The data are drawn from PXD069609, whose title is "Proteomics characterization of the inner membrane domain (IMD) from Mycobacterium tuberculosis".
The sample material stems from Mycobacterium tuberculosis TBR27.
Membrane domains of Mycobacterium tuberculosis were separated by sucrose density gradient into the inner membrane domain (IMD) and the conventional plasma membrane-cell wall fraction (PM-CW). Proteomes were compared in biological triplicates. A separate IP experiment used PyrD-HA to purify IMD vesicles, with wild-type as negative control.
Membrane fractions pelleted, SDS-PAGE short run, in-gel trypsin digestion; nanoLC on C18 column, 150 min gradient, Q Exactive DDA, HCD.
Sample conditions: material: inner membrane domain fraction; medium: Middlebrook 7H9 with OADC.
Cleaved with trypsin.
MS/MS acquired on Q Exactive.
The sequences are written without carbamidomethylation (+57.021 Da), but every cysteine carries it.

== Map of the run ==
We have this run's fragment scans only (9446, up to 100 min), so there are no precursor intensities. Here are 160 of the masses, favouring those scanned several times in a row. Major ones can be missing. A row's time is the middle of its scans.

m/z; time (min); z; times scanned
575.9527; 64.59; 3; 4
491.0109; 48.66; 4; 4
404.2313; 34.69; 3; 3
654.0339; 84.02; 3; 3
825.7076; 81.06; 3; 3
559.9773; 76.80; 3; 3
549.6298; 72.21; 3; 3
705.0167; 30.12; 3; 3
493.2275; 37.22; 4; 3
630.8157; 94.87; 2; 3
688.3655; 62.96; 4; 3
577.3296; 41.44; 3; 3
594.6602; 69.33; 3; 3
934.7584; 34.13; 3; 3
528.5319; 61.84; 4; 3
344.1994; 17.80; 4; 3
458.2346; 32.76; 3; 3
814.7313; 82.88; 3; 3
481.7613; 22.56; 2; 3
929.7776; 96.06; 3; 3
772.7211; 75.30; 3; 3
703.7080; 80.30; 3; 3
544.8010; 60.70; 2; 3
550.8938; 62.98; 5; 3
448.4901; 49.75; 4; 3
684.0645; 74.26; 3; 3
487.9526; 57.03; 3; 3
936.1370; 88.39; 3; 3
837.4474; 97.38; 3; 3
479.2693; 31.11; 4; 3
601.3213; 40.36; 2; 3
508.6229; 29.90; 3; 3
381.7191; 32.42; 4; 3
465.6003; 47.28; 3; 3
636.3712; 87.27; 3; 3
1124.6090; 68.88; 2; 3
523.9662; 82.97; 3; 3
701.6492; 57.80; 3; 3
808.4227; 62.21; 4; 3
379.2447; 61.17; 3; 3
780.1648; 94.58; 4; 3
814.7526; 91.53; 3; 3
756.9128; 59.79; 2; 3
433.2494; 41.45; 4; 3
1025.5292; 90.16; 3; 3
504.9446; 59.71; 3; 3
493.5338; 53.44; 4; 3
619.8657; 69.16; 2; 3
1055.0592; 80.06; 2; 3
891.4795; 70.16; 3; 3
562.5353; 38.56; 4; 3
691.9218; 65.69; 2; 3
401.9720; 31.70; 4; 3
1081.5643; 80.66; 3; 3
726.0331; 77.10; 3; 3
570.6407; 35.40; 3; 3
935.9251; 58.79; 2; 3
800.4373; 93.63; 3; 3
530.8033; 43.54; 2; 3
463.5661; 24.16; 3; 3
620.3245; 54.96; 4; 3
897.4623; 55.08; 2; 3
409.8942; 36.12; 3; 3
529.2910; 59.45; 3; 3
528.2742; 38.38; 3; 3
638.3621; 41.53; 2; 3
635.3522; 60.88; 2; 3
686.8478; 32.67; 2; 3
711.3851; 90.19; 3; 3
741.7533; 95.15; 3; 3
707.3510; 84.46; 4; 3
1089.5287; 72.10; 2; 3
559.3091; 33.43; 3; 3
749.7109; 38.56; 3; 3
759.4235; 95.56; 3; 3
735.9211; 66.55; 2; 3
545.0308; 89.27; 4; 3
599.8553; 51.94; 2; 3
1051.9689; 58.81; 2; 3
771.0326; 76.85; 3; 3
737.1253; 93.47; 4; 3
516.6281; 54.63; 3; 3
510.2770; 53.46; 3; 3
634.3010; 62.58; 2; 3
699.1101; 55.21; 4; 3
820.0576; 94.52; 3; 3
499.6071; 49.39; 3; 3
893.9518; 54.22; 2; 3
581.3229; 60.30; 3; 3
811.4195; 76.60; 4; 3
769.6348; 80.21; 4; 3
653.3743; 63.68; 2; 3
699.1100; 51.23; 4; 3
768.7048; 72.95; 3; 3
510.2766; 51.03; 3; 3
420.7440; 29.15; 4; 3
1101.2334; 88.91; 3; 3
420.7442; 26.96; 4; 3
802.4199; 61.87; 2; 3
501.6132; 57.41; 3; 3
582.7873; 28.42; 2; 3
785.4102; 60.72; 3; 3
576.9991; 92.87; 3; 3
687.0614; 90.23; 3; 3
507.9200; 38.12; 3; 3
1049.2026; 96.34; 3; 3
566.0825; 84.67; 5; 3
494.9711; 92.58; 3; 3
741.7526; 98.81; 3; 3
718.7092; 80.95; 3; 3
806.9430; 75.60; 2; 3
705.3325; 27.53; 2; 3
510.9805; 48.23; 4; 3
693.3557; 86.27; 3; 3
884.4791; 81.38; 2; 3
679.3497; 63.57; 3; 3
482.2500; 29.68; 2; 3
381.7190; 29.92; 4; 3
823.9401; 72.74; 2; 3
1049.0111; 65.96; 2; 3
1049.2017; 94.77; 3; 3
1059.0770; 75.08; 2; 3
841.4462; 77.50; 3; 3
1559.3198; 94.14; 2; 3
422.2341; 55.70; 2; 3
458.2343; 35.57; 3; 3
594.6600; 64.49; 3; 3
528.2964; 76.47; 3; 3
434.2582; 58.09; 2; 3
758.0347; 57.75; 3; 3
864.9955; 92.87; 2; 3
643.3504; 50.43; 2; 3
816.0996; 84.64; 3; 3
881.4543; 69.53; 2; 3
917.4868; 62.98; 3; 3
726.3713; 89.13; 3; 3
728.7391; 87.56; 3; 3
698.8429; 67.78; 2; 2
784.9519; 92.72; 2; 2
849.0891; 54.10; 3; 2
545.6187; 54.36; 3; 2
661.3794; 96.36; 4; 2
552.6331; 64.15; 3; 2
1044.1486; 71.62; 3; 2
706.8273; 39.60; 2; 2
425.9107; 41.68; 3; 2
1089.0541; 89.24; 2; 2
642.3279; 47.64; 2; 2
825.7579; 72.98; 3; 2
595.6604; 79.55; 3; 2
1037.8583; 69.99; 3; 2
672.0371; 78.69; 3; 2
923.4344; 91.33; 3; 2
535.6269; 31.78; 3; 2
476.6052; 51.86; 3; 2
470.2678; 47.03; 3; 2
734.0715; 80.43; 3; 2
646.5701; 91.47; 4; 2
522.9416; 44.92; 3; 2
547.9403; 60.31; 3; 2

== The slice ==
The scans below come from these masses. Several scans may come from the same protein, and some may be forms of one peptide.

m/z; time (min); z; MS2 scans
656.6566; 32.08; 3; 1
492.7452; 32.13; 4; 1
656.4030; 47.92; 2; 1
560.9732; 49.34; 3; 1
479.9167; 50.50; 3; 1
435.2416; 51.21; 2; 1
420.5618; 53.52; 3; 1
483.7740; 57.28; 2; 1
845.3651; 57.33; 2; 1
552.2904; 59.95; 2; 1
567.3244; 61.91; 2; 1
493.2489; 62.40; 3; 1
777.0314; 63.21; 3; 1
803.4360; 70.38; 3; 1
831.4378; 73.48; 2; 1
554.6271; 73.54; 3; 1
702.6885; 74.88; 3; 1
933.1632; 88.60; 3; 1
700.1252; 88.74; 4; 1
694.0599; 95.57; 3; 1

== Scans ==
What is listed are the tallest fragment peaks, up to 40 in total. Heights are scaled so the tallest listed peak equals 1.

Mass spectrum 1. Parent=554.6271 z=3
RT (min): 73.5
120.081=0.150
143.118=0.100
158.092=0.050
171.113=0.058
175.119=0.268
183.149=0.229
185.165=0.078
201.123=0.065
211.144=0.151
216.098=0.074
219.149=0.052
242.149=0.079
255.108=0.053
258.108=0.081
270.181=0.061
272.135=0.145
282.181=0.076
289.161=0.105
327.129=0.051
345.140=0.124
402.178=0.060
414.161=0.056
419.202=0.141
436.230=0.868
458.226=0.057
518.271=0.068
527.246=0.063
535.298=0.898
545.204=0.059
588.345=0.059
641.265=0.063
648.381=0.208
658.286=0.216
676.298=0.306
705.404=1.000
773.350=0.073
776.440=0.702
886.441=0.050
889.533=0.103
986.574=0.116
Annotation:
* 120.08 = F immonium
* 143.12 = internal GL-CO
* 158.09 = y(1)-NH3
* 171.11 = internal GL
* 175.12 = y(1)
* 183.15 = internal PL-CO
* 201.12 = b(2)
* 211.14 = internal PL
* 216.10 = internal SQ
* 242.15 = internal LAG
* 258.11 = internal QE
* 270.18 = internal GLV
* 272.14 = y(2)-NH3
* 282.18 = internal PLA
* 289.16 = y(2)
* 327.13 = internal SQE-H2O
* 345.14 = internal SQE
* 419.20 = y(3)-NH3
* 436.23 = y(3)
* 458.23 = b(4)
* 518.27 = y(4)-NH3
* 527.25 = b(5)-H2O
* 535.30 = y(4)
* 648.38 = y(5)
* 658.29 = b(6)-H2O
* 676.30 = b(6)
* 705.40 = y(6)
* 773.35 = b(7)
* 776.44 = y(7)
* 886.44 = b(8)
* 889.53 = y(8)
* 986.57 = y(9)
Proposed peptide: LSQESMPLAGLVFNR, probability 99%

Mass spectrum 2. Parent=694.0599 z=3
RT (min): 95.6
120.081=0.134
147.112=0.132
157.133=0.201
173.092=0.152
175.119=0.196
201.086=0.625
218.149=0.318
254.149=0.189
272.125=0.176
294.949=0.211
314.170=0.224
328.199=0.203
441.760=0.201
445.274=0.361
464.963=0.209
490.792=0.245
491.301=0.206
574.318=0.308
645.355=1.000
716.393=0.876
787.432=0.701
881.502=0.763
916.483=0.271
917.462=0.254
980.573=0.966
Annotation:
* 147.11 = y(1)
* 173.09 = internal AE-CO
* 201.09 = internal AE
* 218.15 = y(2)
* 272.13 = internal AEA
* 314.17 = y(6)-H2O^2
* 328.20 = y(3)-H2O
* 445.27 = y(4)
* 574.32 = y(5)
* 645.36 = y(6)
* 716.39 = y(7)
* 787.43 = y(8)
* 881.50 = b(9)
* 916.48 = y(9)
* 980.57 = b(10)
Proposed peptide: TGSLQLPLAVLAEAAAEVQAK, probability 99%

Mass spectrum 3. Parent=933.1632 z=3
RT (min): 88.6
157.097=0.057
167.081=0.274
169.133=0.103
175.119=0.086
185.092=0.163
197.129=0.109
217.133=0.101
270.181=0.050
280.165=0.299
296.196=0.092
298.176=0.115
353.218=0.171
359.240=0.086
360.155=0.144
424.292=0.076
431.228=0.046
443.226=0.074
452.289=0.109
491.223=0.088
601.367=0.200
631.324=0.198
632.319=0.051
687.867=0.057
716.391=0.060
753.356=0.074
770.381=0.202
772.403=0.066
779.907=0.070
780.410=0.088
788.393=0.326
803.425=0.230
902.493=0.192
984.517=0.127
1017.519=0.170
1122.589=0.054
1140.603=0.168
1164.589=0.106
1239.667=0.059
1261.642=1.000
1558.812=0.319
Annotation:
* 157.10 = internal VG
* 167.08 = internal PS-H2O
* 169.13 = internal VP-CO
* 175.12 = y(1)
* 185.09 = internal PS
* 197.13 = internal VP
* 280.17 = internal PTV-H2O
* 296.20 = internal VPV
* 298.18 = internal PTV
* 353.22 = internal PVVG
* 359.24 = y(3)
* 360.16 = internal PFD
* 452.29 = internal PVVGV
* 491.22 = b(5)
* 601.37 = y(5)
* 631.32 = y(11)^2
* 687.87 = y(12)^2
* 716.39 = y(6)
* 770.38 = b(8)-H2O
* 779.91 = y(14)^2
* 780.41 = y(14)^2+i
* 788.39 = b(8)
* 803.43 = y(7)
* 902.49 = y(8)
* 984.52 = b(10)
* 1017.52 = y(9)
* 1122.59 = b(12)-H2O
* 1140.60 = b(12)
* 1164.59 = y(10)
* 1239.67 = b(13)
* 1261.64 = y(11)
* 1558.81 = y(14)
Proposed peptide: FTGANPTVPVVGVPSLPFDVSDLEALR, probability 99%

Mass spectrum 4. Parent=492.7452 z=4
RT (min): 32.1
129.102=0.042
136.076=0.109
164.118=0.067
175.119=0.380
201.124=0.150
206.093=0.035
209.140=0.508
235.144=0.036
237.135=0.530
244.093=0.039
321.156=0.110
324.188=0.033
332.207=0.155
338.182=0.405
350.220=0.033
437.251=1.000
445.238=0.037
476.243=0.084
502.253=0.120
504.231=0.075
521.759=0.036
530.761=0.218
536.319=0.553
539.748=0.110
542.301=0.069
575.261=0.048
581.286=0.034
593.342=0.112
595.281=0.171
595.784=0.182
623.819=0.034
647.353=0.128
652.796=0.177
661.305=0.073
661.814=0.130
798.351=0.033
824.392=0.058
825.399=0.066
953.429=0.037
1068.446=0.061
Annotation:
* 136.08 = Y immonium
* 175.12 = y(1)
* 209.14 = a(2)
* 237.14 = b(2)
* 244.09 = internal DQ
* 321.16 = y(2)-NH3
* 332.21 = b(3)-H2O
* 338.18 = y(2)
* 350.22 = b(3)
* 437.25 = y(3)
* 502.25 = b(10)^2
* 521.76 = b(11)-H2O^2
* 530.76 = b(11)^2
* 536.32 = y(4)
* 593.34 = b(6)
* 595.28 = b(12)^2
* 595.78 = b(12)^2+i
* 647.35 = y(5)-NH3
* 652.80 = b(13)^2
Proposed peptide: HVLTAAHGTDGEDQVVYR, probability 99%

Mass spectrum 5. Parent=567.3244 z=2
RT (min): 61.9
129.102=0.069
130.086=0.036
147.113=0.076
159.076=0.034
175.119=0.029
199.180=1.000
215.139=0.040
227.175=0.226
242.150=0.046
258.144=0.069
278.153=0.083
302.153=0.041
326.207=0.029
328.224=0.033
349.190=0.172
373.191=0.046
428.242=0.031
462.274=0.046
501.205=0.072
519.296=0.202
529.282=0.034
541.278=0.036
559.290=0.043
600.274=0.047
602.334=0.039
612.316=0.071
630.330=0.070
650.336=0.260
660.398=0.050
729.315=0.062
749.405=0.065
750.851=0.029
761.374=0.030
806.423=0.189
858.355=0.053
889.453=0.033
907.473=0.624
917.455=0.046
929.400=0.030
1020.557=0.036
Annotation:
* 129.10 = y(1)-H2O
* 130.09 = y(1)-NH3
* 147.11 = y(1)
* 159.08 = internal TG
* 199.18 = a(2)
* 215.14 = internal IT
* 227.18 = b(2)
* 242.15 = internal GLA
* 258.14 = internal TGV
* 278.15 = y(2)
* 302.15 = internal MGL
* 328.22 = b(3)
* 349.19 = y(3)
* 373.19 = internal MGLA
* 462.27 = y(4)
* 519.30 = y(5)
* 650.34 = y(6)
* 749.41 = y(7)
* 806.42 = y(8)
* 907.47 = y(9)
* 1020.56 = y(10)
Proposed peptide: LITGVMGLAMK, probability 99%
Apparently also in the isolation window: NRDDVEEALESVVVK (3+), giving b(4) 501.21, b(5) 600.27, y(6) 660.40, b(6) 729.32, b(7) 858.36, b(8) 929.40

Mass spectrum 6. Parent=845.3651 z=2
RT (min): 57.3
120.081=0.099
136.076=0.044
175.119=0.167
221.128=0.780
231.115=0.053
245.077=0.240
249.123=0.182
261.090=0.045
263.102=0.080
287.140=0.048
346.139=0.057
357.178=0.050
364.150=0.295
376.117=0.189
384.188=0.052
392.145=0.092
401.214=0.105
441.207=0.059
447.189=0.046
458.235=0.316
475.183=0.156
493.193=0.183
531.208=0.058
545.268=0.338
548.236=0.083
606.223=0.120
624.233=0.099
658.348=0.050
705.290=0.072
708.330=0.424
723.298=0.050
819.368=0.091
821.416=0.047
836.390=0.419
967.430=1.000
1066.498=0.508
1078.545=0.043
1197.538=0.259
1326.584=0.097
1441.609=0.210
Annotation:
* 120.08 = F immonium
* 136.08 = Y immonium
* 175.12 = y(1)
* 221.13 = a(2)
* 231.12 = b(2)-H2O
* 245.08 = internal DE
* 249.12 = b(2)
* 261.09 = internal EM
* 263.10 = internal FD
* 346.14 = b(3)-H2O
* 364.15 = b(3)
* 376.12 = internal DEM
* 384.19 = y(3)-NH3
* 392.15 = internal FDE
* 401.21 = y(3)
* 441.21 = y(4)-NH3
* 458.24 = y(4)
* 475.18 = b(4)-H2O
* 493.19 = b(4)
* 545.27 = y(5)
* 606.22 = b(5)-H2O
* 624.23 = b(5)
* 705.29 = b(6)-H2O
* 708.33 = y(6)
* 723.30 = b(6)
* 819.37 = y(7)-NH3
* 836.39 = y(7)
* 967.43 = y(8)
* 1066.50 = y(9)
* 1197.54 = y(10)
* 1326.58 = y(11)
* 1441.61 = y(12)
Proposed peptide: TFDEMVMQYSGPER, probability 99%

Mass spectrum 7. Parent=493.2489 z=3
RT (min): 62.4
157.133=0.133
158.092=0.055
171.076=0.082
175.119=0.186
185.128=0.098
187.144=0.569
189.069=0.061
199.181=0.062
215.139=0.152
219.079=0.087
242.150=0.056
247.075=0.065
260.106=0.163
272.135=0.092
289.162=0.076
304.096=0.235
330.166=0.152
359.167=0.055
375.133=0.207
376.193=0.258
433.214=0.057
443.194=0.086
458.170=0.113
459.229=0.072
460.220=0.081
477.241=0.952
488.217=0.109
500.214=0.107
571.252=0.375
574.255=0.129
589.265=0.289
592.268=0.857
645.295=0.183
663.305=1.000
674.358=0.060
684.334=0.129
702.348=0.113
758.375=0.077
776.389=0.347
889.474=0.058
Annotation:
* 157.13 = internal AI-CO
* 158.09 = y(1)-NH3
* 175.12 = y(1)
* 185.13 = internal AI
* 187.14 = a(2)
* 189.07 = internal MG
* 215.14 = b(2)
* 219.08 = internal DM-CO
* 242.15 = internal GAI
* 247.08 = internal DM
* 260.11 = internal MGA
* 272.14 = y(2)-NH3
* 289.16 = y(2)
* 304.10 = internal DMG
* 330.17 = b(3)
* 359.17 = y(3)-NH3
* 375.13 = internal DMGA
* 376.19 = y(3)
* 443.19 = b(4)-H2O
* 459.23 = y(4)-H2O
* 477.24 = y(4)
* 500.21 = b(5)-H2O
* 571.25 = b(6)-H2O
* 574.26 = y(5)-H2O
* 589.27 = b(6)
* 592.27 = y(5)
* 645.30 = y(6)-H2O
* 663.31 = y(6)
* 674.36 = a(7)
* 684.33 = b(7)-H2O
* 702.35 = b(7)
* 758.38 = y(7)-H2O
* 776.39 = y(7)
* 889.47 = y(8)
Proposed peptide: TLDMGAILADTSNR, probability 99%

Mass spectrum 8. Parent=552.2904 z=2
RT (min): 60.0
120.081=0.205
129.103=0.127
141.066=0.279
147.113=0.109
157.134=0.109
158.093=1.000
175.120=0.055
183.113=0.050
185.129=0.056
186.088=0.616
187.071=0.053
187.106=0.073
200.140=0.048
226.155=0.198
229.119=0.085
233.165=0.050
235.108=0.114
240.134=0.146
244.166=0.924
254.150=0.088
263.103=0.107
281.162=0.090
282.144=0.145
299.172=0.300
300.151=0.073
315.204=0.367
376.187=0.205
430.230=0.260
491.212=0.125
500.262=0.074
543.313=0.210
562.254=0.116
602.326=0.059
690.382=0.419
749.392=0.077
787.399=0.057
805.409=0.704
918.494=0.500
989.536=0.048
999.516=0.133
Annotation:
* 120.08 = F immonium
* 129.10 = y(1)-H2O
* 147.11 = y(1)
* 157.13 = internal AL-CO
* 158.09 = a(2)
* 185.13 = internal AL
* 186.09 = b(2)
* 187.07 = internal DA
* 226.16 = y(2)-H2O
* 229.12 = internal LD
* 235.11 = internal DF-CO
* 244.17 = y(2)
* 263.10 = internal DF
* 281.16 = b(3)-H2O
* 282.14 = b(3)-NH3
* 299.17 = b(3)
* 300.15 = internal ALD
* 315.20 = y(3)
* 376.19 = internal LDF
* 430.23 = y(4)
* 491.21 = internal DFLD
* 543.31 = y(5)
* 690.38 = y(6)
* 787.40 = y(7)-H2O
* 805.41 = y(7)
* 918.49 = y(8)
* 989.54 = y(9)
Proposed peptide: NALDFLDAPK, probability 99%

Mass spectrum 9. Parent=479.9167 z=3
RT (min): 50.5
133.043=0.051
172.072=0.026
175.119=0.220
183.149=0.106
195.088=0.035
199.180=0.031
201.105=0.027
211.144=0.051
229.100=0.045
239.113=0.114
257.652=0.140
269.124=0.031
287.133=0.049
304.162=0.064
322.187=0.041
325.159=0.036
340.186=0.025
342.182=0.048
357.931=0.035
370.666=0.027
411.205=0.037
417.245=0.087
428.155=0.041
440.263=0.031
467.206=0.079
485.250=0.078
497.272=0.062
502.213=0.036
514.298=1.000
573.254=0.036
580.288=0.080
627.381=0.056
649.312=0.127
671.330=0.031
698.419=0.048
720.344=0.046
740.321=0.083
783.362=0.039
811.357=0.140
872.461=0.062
Annotation:
* 133.04 = C(cam) immonium
* 175.12 = y(1)
* 183.15 = internal LP-CO
* 201.11 = internal PM-CO
* 211.14 = internal LP
* 229.10 = internal PM
* 239.11 = b(2)
* 257.65 = y(4)^2
* 287.13 = y(2)-NH3
* 304.16 = y(2)
* 340.19 = internal PIE
* 342.18 = internal PML
* 370.67 = b(6)^2
* 417.25 = y(3)
* 467.21 = b(4)
* 497.27 = y(4)-NH3
* 502.21 = internal PMLC
* 514.30 = y(4)
* 573.25 = internal PMLCA
* 580.29 = b(5)
* 627.38 = y(5)
* 698.42 = y(6)
* 740.32 = b(6)
* 783.36 = a(7)
* 811.36 = b(7)
Proposed peptide: THPMLCALPIER, probability 99%

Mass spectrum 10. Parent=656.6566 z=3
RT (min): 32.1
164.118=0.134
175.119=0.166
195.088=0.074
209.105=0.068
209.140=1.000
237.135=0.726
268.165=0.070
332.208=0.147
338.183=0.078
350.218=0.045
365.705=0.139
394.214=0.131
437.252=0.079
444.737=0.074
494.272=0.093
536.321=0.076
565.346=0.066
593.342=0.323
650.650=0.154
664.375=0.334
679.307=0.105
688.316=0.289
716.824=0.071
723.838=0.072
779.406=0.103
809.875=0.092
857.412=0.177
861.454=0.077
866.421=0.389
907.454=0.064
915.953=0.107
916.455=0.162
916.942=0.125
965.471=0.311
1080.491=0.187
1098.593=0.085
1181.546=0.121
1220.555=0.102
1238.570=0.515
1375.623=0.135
Same neutral mass as scan 4, in a different charge state and at about the same time. The peaks in common include scan 4's b(2), b(3), b(6), y(1), y(2), y(3) and y(4).
Annotation:
* 175.12 = y(1)
* 195.09 = internal HG
* 209.11 = internal AH
* 209.14 = a(2)
* 237.14 = b(2)
* 332.21 = b(3)-H2O
* 338.18 = y(2)
* 350.22 = b(3)
* 365.71 = b(7)^2
* 394.21 = b(8)^2
* 437.25 = y(3)
* 444.74 = b(9)^2
* 536.32 = y(4)
* 565.35 = a(6)
* 593.34 = b(6)
* 650.65 = precursor-H2O^3
* 664.38 = y(5)
* 679.31 = y(12)-H2O^2
* 688.32 = y(12)^2
* 716.82 = b(14)^2
* 723.84 = y(13)^2
* 779.41 = y(6)
* 809.88 = y(15)^2
* 857.41 = y(16)-H2O^2
* 866.42 = y(16)^2
* 915.95 = y(17)^2
* 916.46 = y(17)^2+i
* 916.94 = y(17)^2+2i
* 965.47 = y(8)
* 1080.49 = y(9)
* 1181.55 = y(10)
* 1220.56 = y(11)-H2O
* 1238.57 = y(11)
* 1375.62 = y(12)
Proposed peptide: HVLTAAHGTDGEDQVVYR, probability 99%

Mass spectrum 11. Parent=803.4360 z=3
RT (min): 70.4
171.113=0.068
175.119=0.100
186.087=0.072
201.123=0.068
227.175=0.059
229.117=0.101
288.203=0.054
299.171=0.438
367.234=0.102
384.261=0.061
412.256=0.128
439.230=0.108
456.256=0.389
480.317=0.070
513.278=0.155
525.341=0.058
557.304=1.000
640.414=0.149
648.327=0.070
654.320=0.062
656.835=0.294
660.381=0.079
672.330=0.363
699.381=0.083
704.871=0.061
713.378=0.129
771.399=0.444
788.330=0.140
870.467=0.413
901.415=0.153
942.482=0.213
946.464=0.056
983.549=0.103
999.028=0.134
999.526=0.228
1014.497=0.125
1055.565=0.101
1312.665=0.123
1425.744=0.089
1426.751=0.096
Annotation:
* 171.11 = b(2)
* 175.12 = y(1)
* 186.09 = internal GQ
* 201.12 = internal LS
* 227.18 = internal LL
* 229.12 = internal DL
* 299.17 = b(3)
* 384.26 = a(4)
* 412.26 = b(4)
* 439.23 = y(4)-NH3
* 456.26 = y(4)
* 525.34 = b(5)
* 557.30 = y(5)
* 648.33 = b(11)-NH3^2
* 654.32 = y(6)-H2O
* 656.84 = b(11)^2
* 672.33 = y(6)
* 699.38 = y(12)^2
* 713.38 = b(12)^2
* 771.40 = y(7)
* 870.47 = y(8)
* 942.48 = y(16)^2
* 983.55 = y(9)
* 999.03 = y(17)^2
* 999.53 = y(17)^2+i
* 1055.57 = y(18)^2
* 1312.67 = b(11)
* 1425.74 = b(12)
* 1426.75 = b(12)+i
Proposed peptide: LGQLLSQDRWDLIVVDTPPSR, probability 99%

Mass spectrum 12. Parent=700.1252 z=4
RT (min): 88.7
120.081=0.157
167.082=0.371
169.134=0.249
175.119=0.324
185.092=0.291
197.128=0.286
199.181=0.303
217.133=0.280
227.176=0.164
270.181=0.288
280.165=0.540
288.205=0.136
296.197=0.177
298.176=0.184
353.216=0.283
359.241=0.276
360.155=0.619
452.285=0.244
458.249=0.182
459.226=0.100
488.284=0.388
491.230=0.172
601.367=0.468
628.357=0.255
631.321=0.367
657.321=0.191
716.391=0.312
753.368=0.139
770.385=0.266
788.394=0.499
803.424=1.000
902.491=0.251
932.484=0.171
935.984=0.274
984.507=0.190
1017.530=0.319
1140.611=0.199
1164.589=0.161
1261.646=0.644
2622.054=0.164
The same neutral mass as scan 3, at another charge and at about the same time. Recurring here: that scan's y(5), y(6), y(7), y(8), y(9), y(10), y(11) and y(11)^2.
Annotation:
* 120.08 = F immonium
* 167.08 = internal PS-H2O
* 169.13 = internal VP-CO
* 175.12 = y(1)
* 185.09 = internal PS
* 197.13 = internal VP
* 280.17 = internal PTV-H2O
* 288.21 = y(2)
* 296.20 = internal VPV
* 298.18 = internal PTV
* 353.22 = internal PVVG
* 359.24 = y(3)
* 360.16 = internal PFD
* 452.29 = internal PVVGV
* 459.23 = internal PFDV
* 488.28 = y(4)
* 491.23 = b(5)
* 601.37 = y(5)
* 631.32 = y(11)^2
* 657.32 = internal PSLPFD
* 716.39 = y(6)
* 770.39 = b(8)-H2O
* 788.39 = b(8)
* 803.42 = y(7)
* 902.49 = y(8)
* 984.51 = b(10)
* 1017.53 = y(9)
* 1140.61 = b(12)
* 1164.59 = y(10)
* 1261.65 = y(11)
Proposed peptide: FTGANPTVPVVGVPSLPFDVSDLEALR, probability 99%

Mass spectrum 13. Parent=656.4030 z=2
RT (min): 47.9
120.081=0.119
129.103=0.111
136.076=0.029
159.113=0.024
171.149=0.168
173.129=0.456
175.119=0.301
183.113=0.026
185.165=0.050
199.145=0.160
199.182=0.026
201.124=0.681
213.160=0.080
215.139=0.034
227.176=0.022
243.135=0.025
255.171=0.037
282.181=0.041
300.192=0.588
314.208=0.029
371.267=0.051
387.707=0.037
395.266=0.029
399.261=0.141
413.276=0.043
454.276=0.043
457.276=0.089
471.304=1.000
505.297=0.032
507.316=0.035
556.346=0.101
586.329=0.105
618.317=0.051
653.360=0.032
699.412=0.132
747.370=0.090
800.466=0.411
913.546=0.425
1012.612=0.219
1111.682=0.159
Annotation:
* 171.15 = internal VV-CO
* 173.13 = a(2)
* 175.12 = y(1)
* 183.11 = b(2)-H2O
* 185.17 = internal VL-CO
* 199.15 = internal VV
* 201.12 = b(2)
* 213.16 = internal VL
* 215.14 = internal LT
* 282.18 = b(3)-H2O
* 300.19 = b(3)
* 314.21 = internal VLT
* 371.27 = a(4)
* 399.26 = b(4)
* 413.28 = internal VVLT
* 454.28 = y(4)-NH3
* 457.28 = y(8)^2
* 471.30 = y(4)
* 556.35 = y(10)^2
* 586.33 = y(5)
* 699.41 = y(6)
* 800.47 = y(7)
* 913.55 = y(8)
* 1012.61 = y(9)
* 1111.68 = y(10)
Proposed peptide: TVVVLTIDPAKR, probability 99%

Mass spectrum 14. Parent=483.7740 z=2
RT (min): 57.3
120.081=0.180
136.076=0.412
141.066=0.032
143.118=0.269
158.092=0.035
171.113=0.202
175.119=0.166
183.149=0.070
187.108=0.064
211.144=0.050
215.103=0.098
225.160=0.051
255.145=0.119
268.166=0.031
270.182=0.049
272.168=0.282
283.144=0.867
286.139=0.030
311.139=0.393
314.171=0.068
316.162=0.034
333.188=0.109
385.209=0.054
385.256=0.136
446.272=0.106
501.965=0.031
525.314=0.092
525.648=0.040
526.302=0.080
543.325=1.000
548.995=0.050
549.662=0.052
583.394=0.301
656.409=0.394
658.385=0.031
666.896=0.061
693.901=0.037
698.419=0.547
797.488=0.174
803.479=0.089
Annotation:
* 120.08 = F immonium
* 136.08 = Y immonium
* 158.09 = y(1)-NH3
* 175.12 = y(1)
* 183.15 = internal LP-CO
* 211.14 = internal LP
* 268.17 = internal PLG
* 272.17 = y(5)^2
* 283.14 = a(2)
* 311.14 = b(2)
* 316.16 = y(3)-NH3
* 333.19 = y(3)
* 446.27 = y(4)
* 525.31 = y(5)-H2O
* 526.30 = y(5)-NH3
* 543.33 = y(5)
* 656.41 = y(6)
* 803.48 = y(7)
Proposed peptide: YFLPLGTR, probability 99%
Apparently also in the isolation window: GLVDVVIPR (2+), giving b(2) 171.11, b(3) 270.18, b(4) 385.21, y(3) 385.26, y(5) 583.39, y(6) 698.42, y(7) 797.49

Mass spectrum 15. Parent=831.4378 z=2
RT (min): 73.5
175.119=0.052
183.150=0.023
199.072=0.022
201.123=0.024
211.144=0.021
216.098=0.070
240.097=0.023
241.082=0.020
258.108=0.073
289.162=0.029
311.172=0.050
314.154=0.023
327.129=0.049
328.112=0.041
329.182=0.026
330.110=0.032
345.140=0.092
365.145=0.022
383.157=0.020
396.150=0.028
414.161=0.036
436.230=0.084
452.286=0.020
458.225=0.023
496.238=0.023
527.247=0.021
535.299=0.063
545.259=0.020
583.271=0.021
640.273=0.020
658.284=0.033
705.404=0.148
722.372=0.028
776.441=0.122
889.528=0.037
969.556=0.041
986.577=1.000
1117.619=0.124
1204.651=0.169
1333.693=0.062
Same neutral mass as scan 1, at another charge and at about the same time. Recurring here: scan 1's y(1), y(2), y(3), y(4), y(6), y(7), y(8) and y(9).
Annotation:
* 175.12 = y(1)
* 183.15 = internal PL-CO
* 201.12 = b(2)
* 211.14 = internal PL
* 216.10 = internal SQ
* 240.10 = internal QE-H2O
* 258.11 = internal QE
* 289.16 = y(2)
* 311.17 = b(3)-H2O
* 327.13 = internal SQE-H2O
* 329.18 = b(3)
* 345.14 = internal SQE
* 436.23 = y(3)
* 452.29 = internal PLAGL
* 458.23 = b(4)
* 527.25 = b(5)-H2O
* 535.30 = y(4)
* 545.26 = b(5)
* 658.28 = b(6)-H2O
* 705.40 = y(6)
* 722.37 = y(13)-H2O^2
* 776.44 = y(7)
* 889.53 = y(8)
* 969.56 = y(9)-NH3
* 986.58 = y(9)
* 1117.62 = y(10)
* 1204.65 = y(11)
* 1333.69 = y(12)
Proposed peptide: LSQESMPLAGLVFNR, probability 99%

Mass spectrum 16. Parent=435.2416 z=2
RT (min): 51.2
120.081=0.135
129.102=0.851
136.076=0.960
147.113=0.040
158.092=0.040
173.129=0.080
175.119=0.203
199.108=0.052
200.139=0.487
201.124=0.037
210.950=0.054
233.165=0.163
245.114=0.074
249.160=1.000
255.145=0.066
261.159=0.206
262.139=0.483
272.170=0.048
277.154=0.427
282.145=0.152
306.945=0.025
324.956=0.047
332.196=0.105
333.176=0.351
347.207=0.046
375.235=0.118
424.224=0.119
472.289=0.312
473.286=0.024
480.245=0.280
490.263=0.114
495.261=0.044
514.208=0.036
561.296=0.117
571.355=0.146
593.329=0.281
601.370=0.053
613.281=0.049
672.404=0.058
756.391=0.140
Annotation:
* 120.08 = F immonium
* 136.08 = Y immonium
* 200.14 = internal AK
* 233.17 = internal LF-CO
* 245.11 = y(2)-NH3
* 249.16 = a(2)
* 261.16 = internal LF
* 262.14 = y(2)
* 277.15 = b(2)
* 332.20 = internal LFA
* 333.18 = y(3)
* 347.21 = internal FAK
* 424.22 = internal YLF
* 480.25 = y(4)
* 495.26 = internal YLFA
* 593.33 = y(5)
* 756.39 = y(6)
Proposed peptide: IYLFAKD, probability 99%

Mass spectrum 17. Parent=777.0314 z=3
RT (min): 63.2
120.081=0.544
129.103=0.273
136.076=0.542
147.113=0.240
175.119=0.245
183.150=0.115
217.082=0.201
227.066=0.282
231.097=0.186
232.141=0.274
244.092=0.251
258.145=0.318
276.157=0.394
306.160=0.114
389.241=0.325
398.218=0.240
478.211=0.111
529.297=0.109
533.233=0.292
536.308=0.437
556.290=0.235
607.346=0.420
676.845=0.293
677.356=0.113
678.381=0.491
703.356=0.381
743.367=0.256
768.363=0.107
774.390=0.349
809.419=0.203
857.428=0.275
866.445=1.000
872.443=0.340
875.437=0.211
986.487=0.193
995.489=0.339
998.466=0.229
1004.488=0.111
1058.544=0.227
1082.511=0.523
Annotation:
* 120.08 = F immonium
* 129.10 = y(1)-H2O
* 147.11 = y(1)
* 217.08 = internal SE
* 231.10 = internal TE
* 244.09 = internal DQ
* 258.15 = y(2)-H2O
* 276.16 = y(2)
* 389.24 = y(3)
* 398.22 = b(3)
* 536.31 = y(4)
* 556.29 = b(5)
* 607.35 = y(5)
* 678.38 = y(6)
* 703.36 = b(6)
* 774.39 = b(7)
* 809.42 = y(7)
* 857.43 = b(8)-H2O
* 866.45 = y(8)
* 875.44 = b(8)
* 986.49 = b(9)-H2O
* 995.49 = y(9)
* 1004.49 = b(9)
* 1082.51 = y(10)
Proposed peptide: LFHSAFATEDQSEGMAAFIEK, probability 99%

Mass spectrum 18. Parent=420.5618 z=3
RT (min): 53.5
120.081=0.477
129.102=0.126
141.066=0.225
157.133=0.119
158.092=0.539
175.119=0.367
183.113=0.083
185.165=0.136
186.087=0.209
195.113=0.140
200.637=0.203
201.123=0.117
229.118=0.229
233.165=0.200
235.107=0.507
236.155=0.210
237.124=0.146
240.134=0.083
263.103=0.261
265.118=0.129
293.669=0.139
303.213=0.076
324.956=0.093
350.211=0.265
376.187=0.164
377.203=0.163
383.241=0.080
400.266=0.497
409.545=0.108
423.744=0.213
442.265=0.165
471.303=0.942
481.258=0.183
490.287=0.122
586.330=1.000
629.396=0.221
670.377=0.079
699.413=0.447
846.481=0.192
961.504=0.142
Compared with scan 8, the neutral mass is about 156.10 Da heavier. Shared peaks include that scan's b(2). Moved by the same mass: that scan's y(1) to 303.21 (y(2) here), y(2) to 400.27 (y(3) here), y(3) to 471.30 (y(4) here), y(4) to 586.33 (y(5) here), y(5) to 699.41 (y(6) here).
Annotation:
* 120.08 = F immonium
* 158.09 = a(2)
* 175.12 = y(1)
* 186.09 = b(2)
* 200.64 = y(3)^2
* 201.12 = internal LD-CO
* 229.12 = internal LD
* 235.11 = internal DF-CO
* 236.16 = y(4)^2
* 263.10 = internal DF
* 293.67 = y(5)^2
* 303.21 = y(2)
* 350.21 = y(6)^2
* 376.19 = internal LDF
* 383.24 = y(3)-NH3
* 400.27 = y(3)
* 423.74 = y(7)^2
* 471.30 = y(4)
* 481.26 = y(8)^2
* 586.33 = y(5)
* 699.41 = y(6)
* 846.48 = y(7)
* 961.50 = y(8)
Proposed peptide: NALDFLDAPKR, probability 99%

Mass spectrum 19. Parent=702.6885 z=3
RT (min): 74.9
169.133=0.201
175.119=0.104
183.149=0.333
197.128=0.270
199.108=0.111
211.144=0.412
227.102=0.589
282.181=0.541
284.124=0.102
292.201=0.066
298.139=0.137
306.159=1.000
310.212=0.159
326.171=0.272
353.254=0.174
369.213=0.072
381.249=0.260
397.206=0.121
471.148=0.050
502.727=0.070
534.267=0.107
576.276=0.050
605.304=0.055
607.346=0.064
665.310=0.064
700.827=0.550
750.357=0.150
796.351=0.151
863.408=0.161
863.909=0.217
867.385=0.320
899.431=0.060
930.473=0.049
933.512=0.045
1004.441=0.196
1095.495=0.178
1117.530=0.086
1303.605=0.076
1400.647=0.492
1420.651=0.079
Annotation:
* 169.13 = a(2)
* 175.12 = y(1)
* 183.15 = internal PL-CO
* 197.13 = b(2)
* 199.11 = internal PE-CO
* 211.14 = internal PL
* 227.10 = internal PE
* 282.18 = internal PLA
* 284.12 = internal PGE
* 292.20 = b(3)-H2O
* 298.14 = internal APE
* 306.16 = y(2)
* 310.21 = b(3)
* 326.17 = internal PEV
* 353.25 = a(4)
* 381.25 = b(4)
* 397.21 = internal APEV
* 502.73 = y(8)^2
* 534.27 = y(4)
* 605.30 = internal PGELHA
* 607.35 = b(6)
* 665.31 = y(5)
* 700.83 = y(12)^2
* 750.36 = y(13)^2
* 796.35 = y(6)
* 863.41 = y(15)^2
* 863.91 = y(15)^2+i
* 867.39 = y(7)
* 1004.44 = y(8)
* 1117.53 = y(9)
* 1303.61 = y(11)
* 1400.65 = y(12)
Proposed peptide: VPLAPEVPGELHAMMLDMR, probability 99%

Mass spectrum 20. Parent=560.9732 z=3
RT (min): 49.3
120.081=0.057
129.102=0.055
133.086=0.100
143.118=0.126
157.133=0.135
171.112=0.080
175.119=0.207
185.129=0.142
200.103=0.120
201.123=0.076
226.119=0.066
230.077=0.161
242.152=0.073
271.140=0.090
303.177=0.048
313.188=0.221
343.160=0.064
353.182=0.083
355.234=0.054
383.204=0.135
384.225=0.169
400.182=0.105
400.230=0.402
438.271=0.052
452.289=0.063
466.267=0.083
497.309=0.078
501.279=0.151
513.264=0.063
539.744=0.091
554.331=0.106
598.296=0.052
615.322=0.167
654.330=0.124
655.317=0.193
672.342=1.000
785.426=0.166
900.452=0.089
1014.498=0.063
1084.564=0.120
Annotation:
* 143.12 = internal LG-CO
* 157.13 = a(2)
* 171.11 = internal LG
* 175.12 = y(1)
* 185.13 = b(2)
* 200.10 = internal AQ
* 226.12 = internal PQ
* 230.08 = internal ND
* 242.15 = internal ALG
* 271.14 = internal AQA
* 303.18 = y(2)
* 313.19 = b(3)
* 343.16 = internal IND
* 355.23 = internal ALGI
* 383.20 = y(3)-NH3
* 384.23 = b(4)
* 400.18 = internal GIND
* 400.23 = y(3)
* 497.31 = b(5)
* 501.28 = y(4)
* 554.33 = b(6)
* 598.30 = y(5)-NH3
* 615.32 = y(5)
* 654.33 = y(6)-H2O
* 655.32 = y(6)-NH3
* 672.34 = y(6)
* 785.43 = y(7)
* 900.45 = y(8)
* 1014.50 = y(9)
Proposed peptide: LAQALGINDLGNTPQR, probability 99%

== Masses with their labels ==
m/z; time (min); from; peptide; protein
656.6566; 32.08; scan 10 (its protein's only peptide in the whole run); HVLTAAHGTDGEDQVVYR; ppsB (rests on one peptide)
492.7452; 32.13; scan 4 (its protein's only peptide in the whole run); HVLTAAHGTDGEDQVVYR; ppsB (rests on one peptide)
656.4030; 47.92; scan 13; TVVVLTIDPAKR; bagB
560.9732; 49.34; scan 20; LAQALGINDLGNTPQR; bagB
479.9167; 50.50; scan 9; THPMLCALPIER; bagB
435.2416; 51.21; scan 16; IYLFAKD; Methyltransferase (A0A045H0J6)
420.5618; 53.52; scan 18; NALDFLDAPKR; bagB
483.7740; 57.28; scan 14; YFLPLGTR; Methyltransferase (A0A045H0J6)
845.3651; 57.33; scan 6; TFDEMVMQYSGPER; bagB
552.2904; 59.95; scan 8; NALDFLDAPK; bagB
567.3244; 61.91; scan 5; LITGVMGLAMK; bagB
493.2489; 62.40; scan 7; TLDMGAILADTSNR; bagB
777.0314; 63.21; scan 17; LFHSAFATEDQSEGMAAFIEK; echA8
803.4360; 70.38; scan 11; LGQLLSQDRWDLIVVDTPPSR; bagB
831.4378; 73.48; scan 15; LSQESMPLAGLVFNR; bagB
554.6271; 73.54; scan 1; LSQESMPLAGLVFNR; bagB
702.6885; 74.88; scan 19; VPLAPEVPGELHAMMLDMR; bagB
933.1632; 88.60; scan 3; FTGANPTVPVVGVPSLPFDVSDLEALR; bagB
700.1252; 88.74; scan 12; FTGANPTVPVVGVPSLPFDVSDLEALR; bagB
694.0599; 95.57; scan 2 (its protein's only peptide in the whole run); TGSLQLPLAVLAEAAAEVQAK; Hypothetical alanine and leucine rich protein (L7VKK4) (rests on one peptide)

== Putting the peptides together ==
- Scans 1, 3, 5, 6, 7, 8, 9, 11, 12, 13, 15, 18, 19 and 20: 12 peptides of ATPase BagB (bagB, I6Y498). These scans cover residues 7-20, 49-95, 97-110, 139-170, 193-203, 270-296 and 341-367 of its 386 residues.
- Scans 14 and 16: 2 peptides of Methyltransferase (DKC2_1622, A0A045H0J6). These scans cover residues 106-113 and 341-347 of its 347 residues.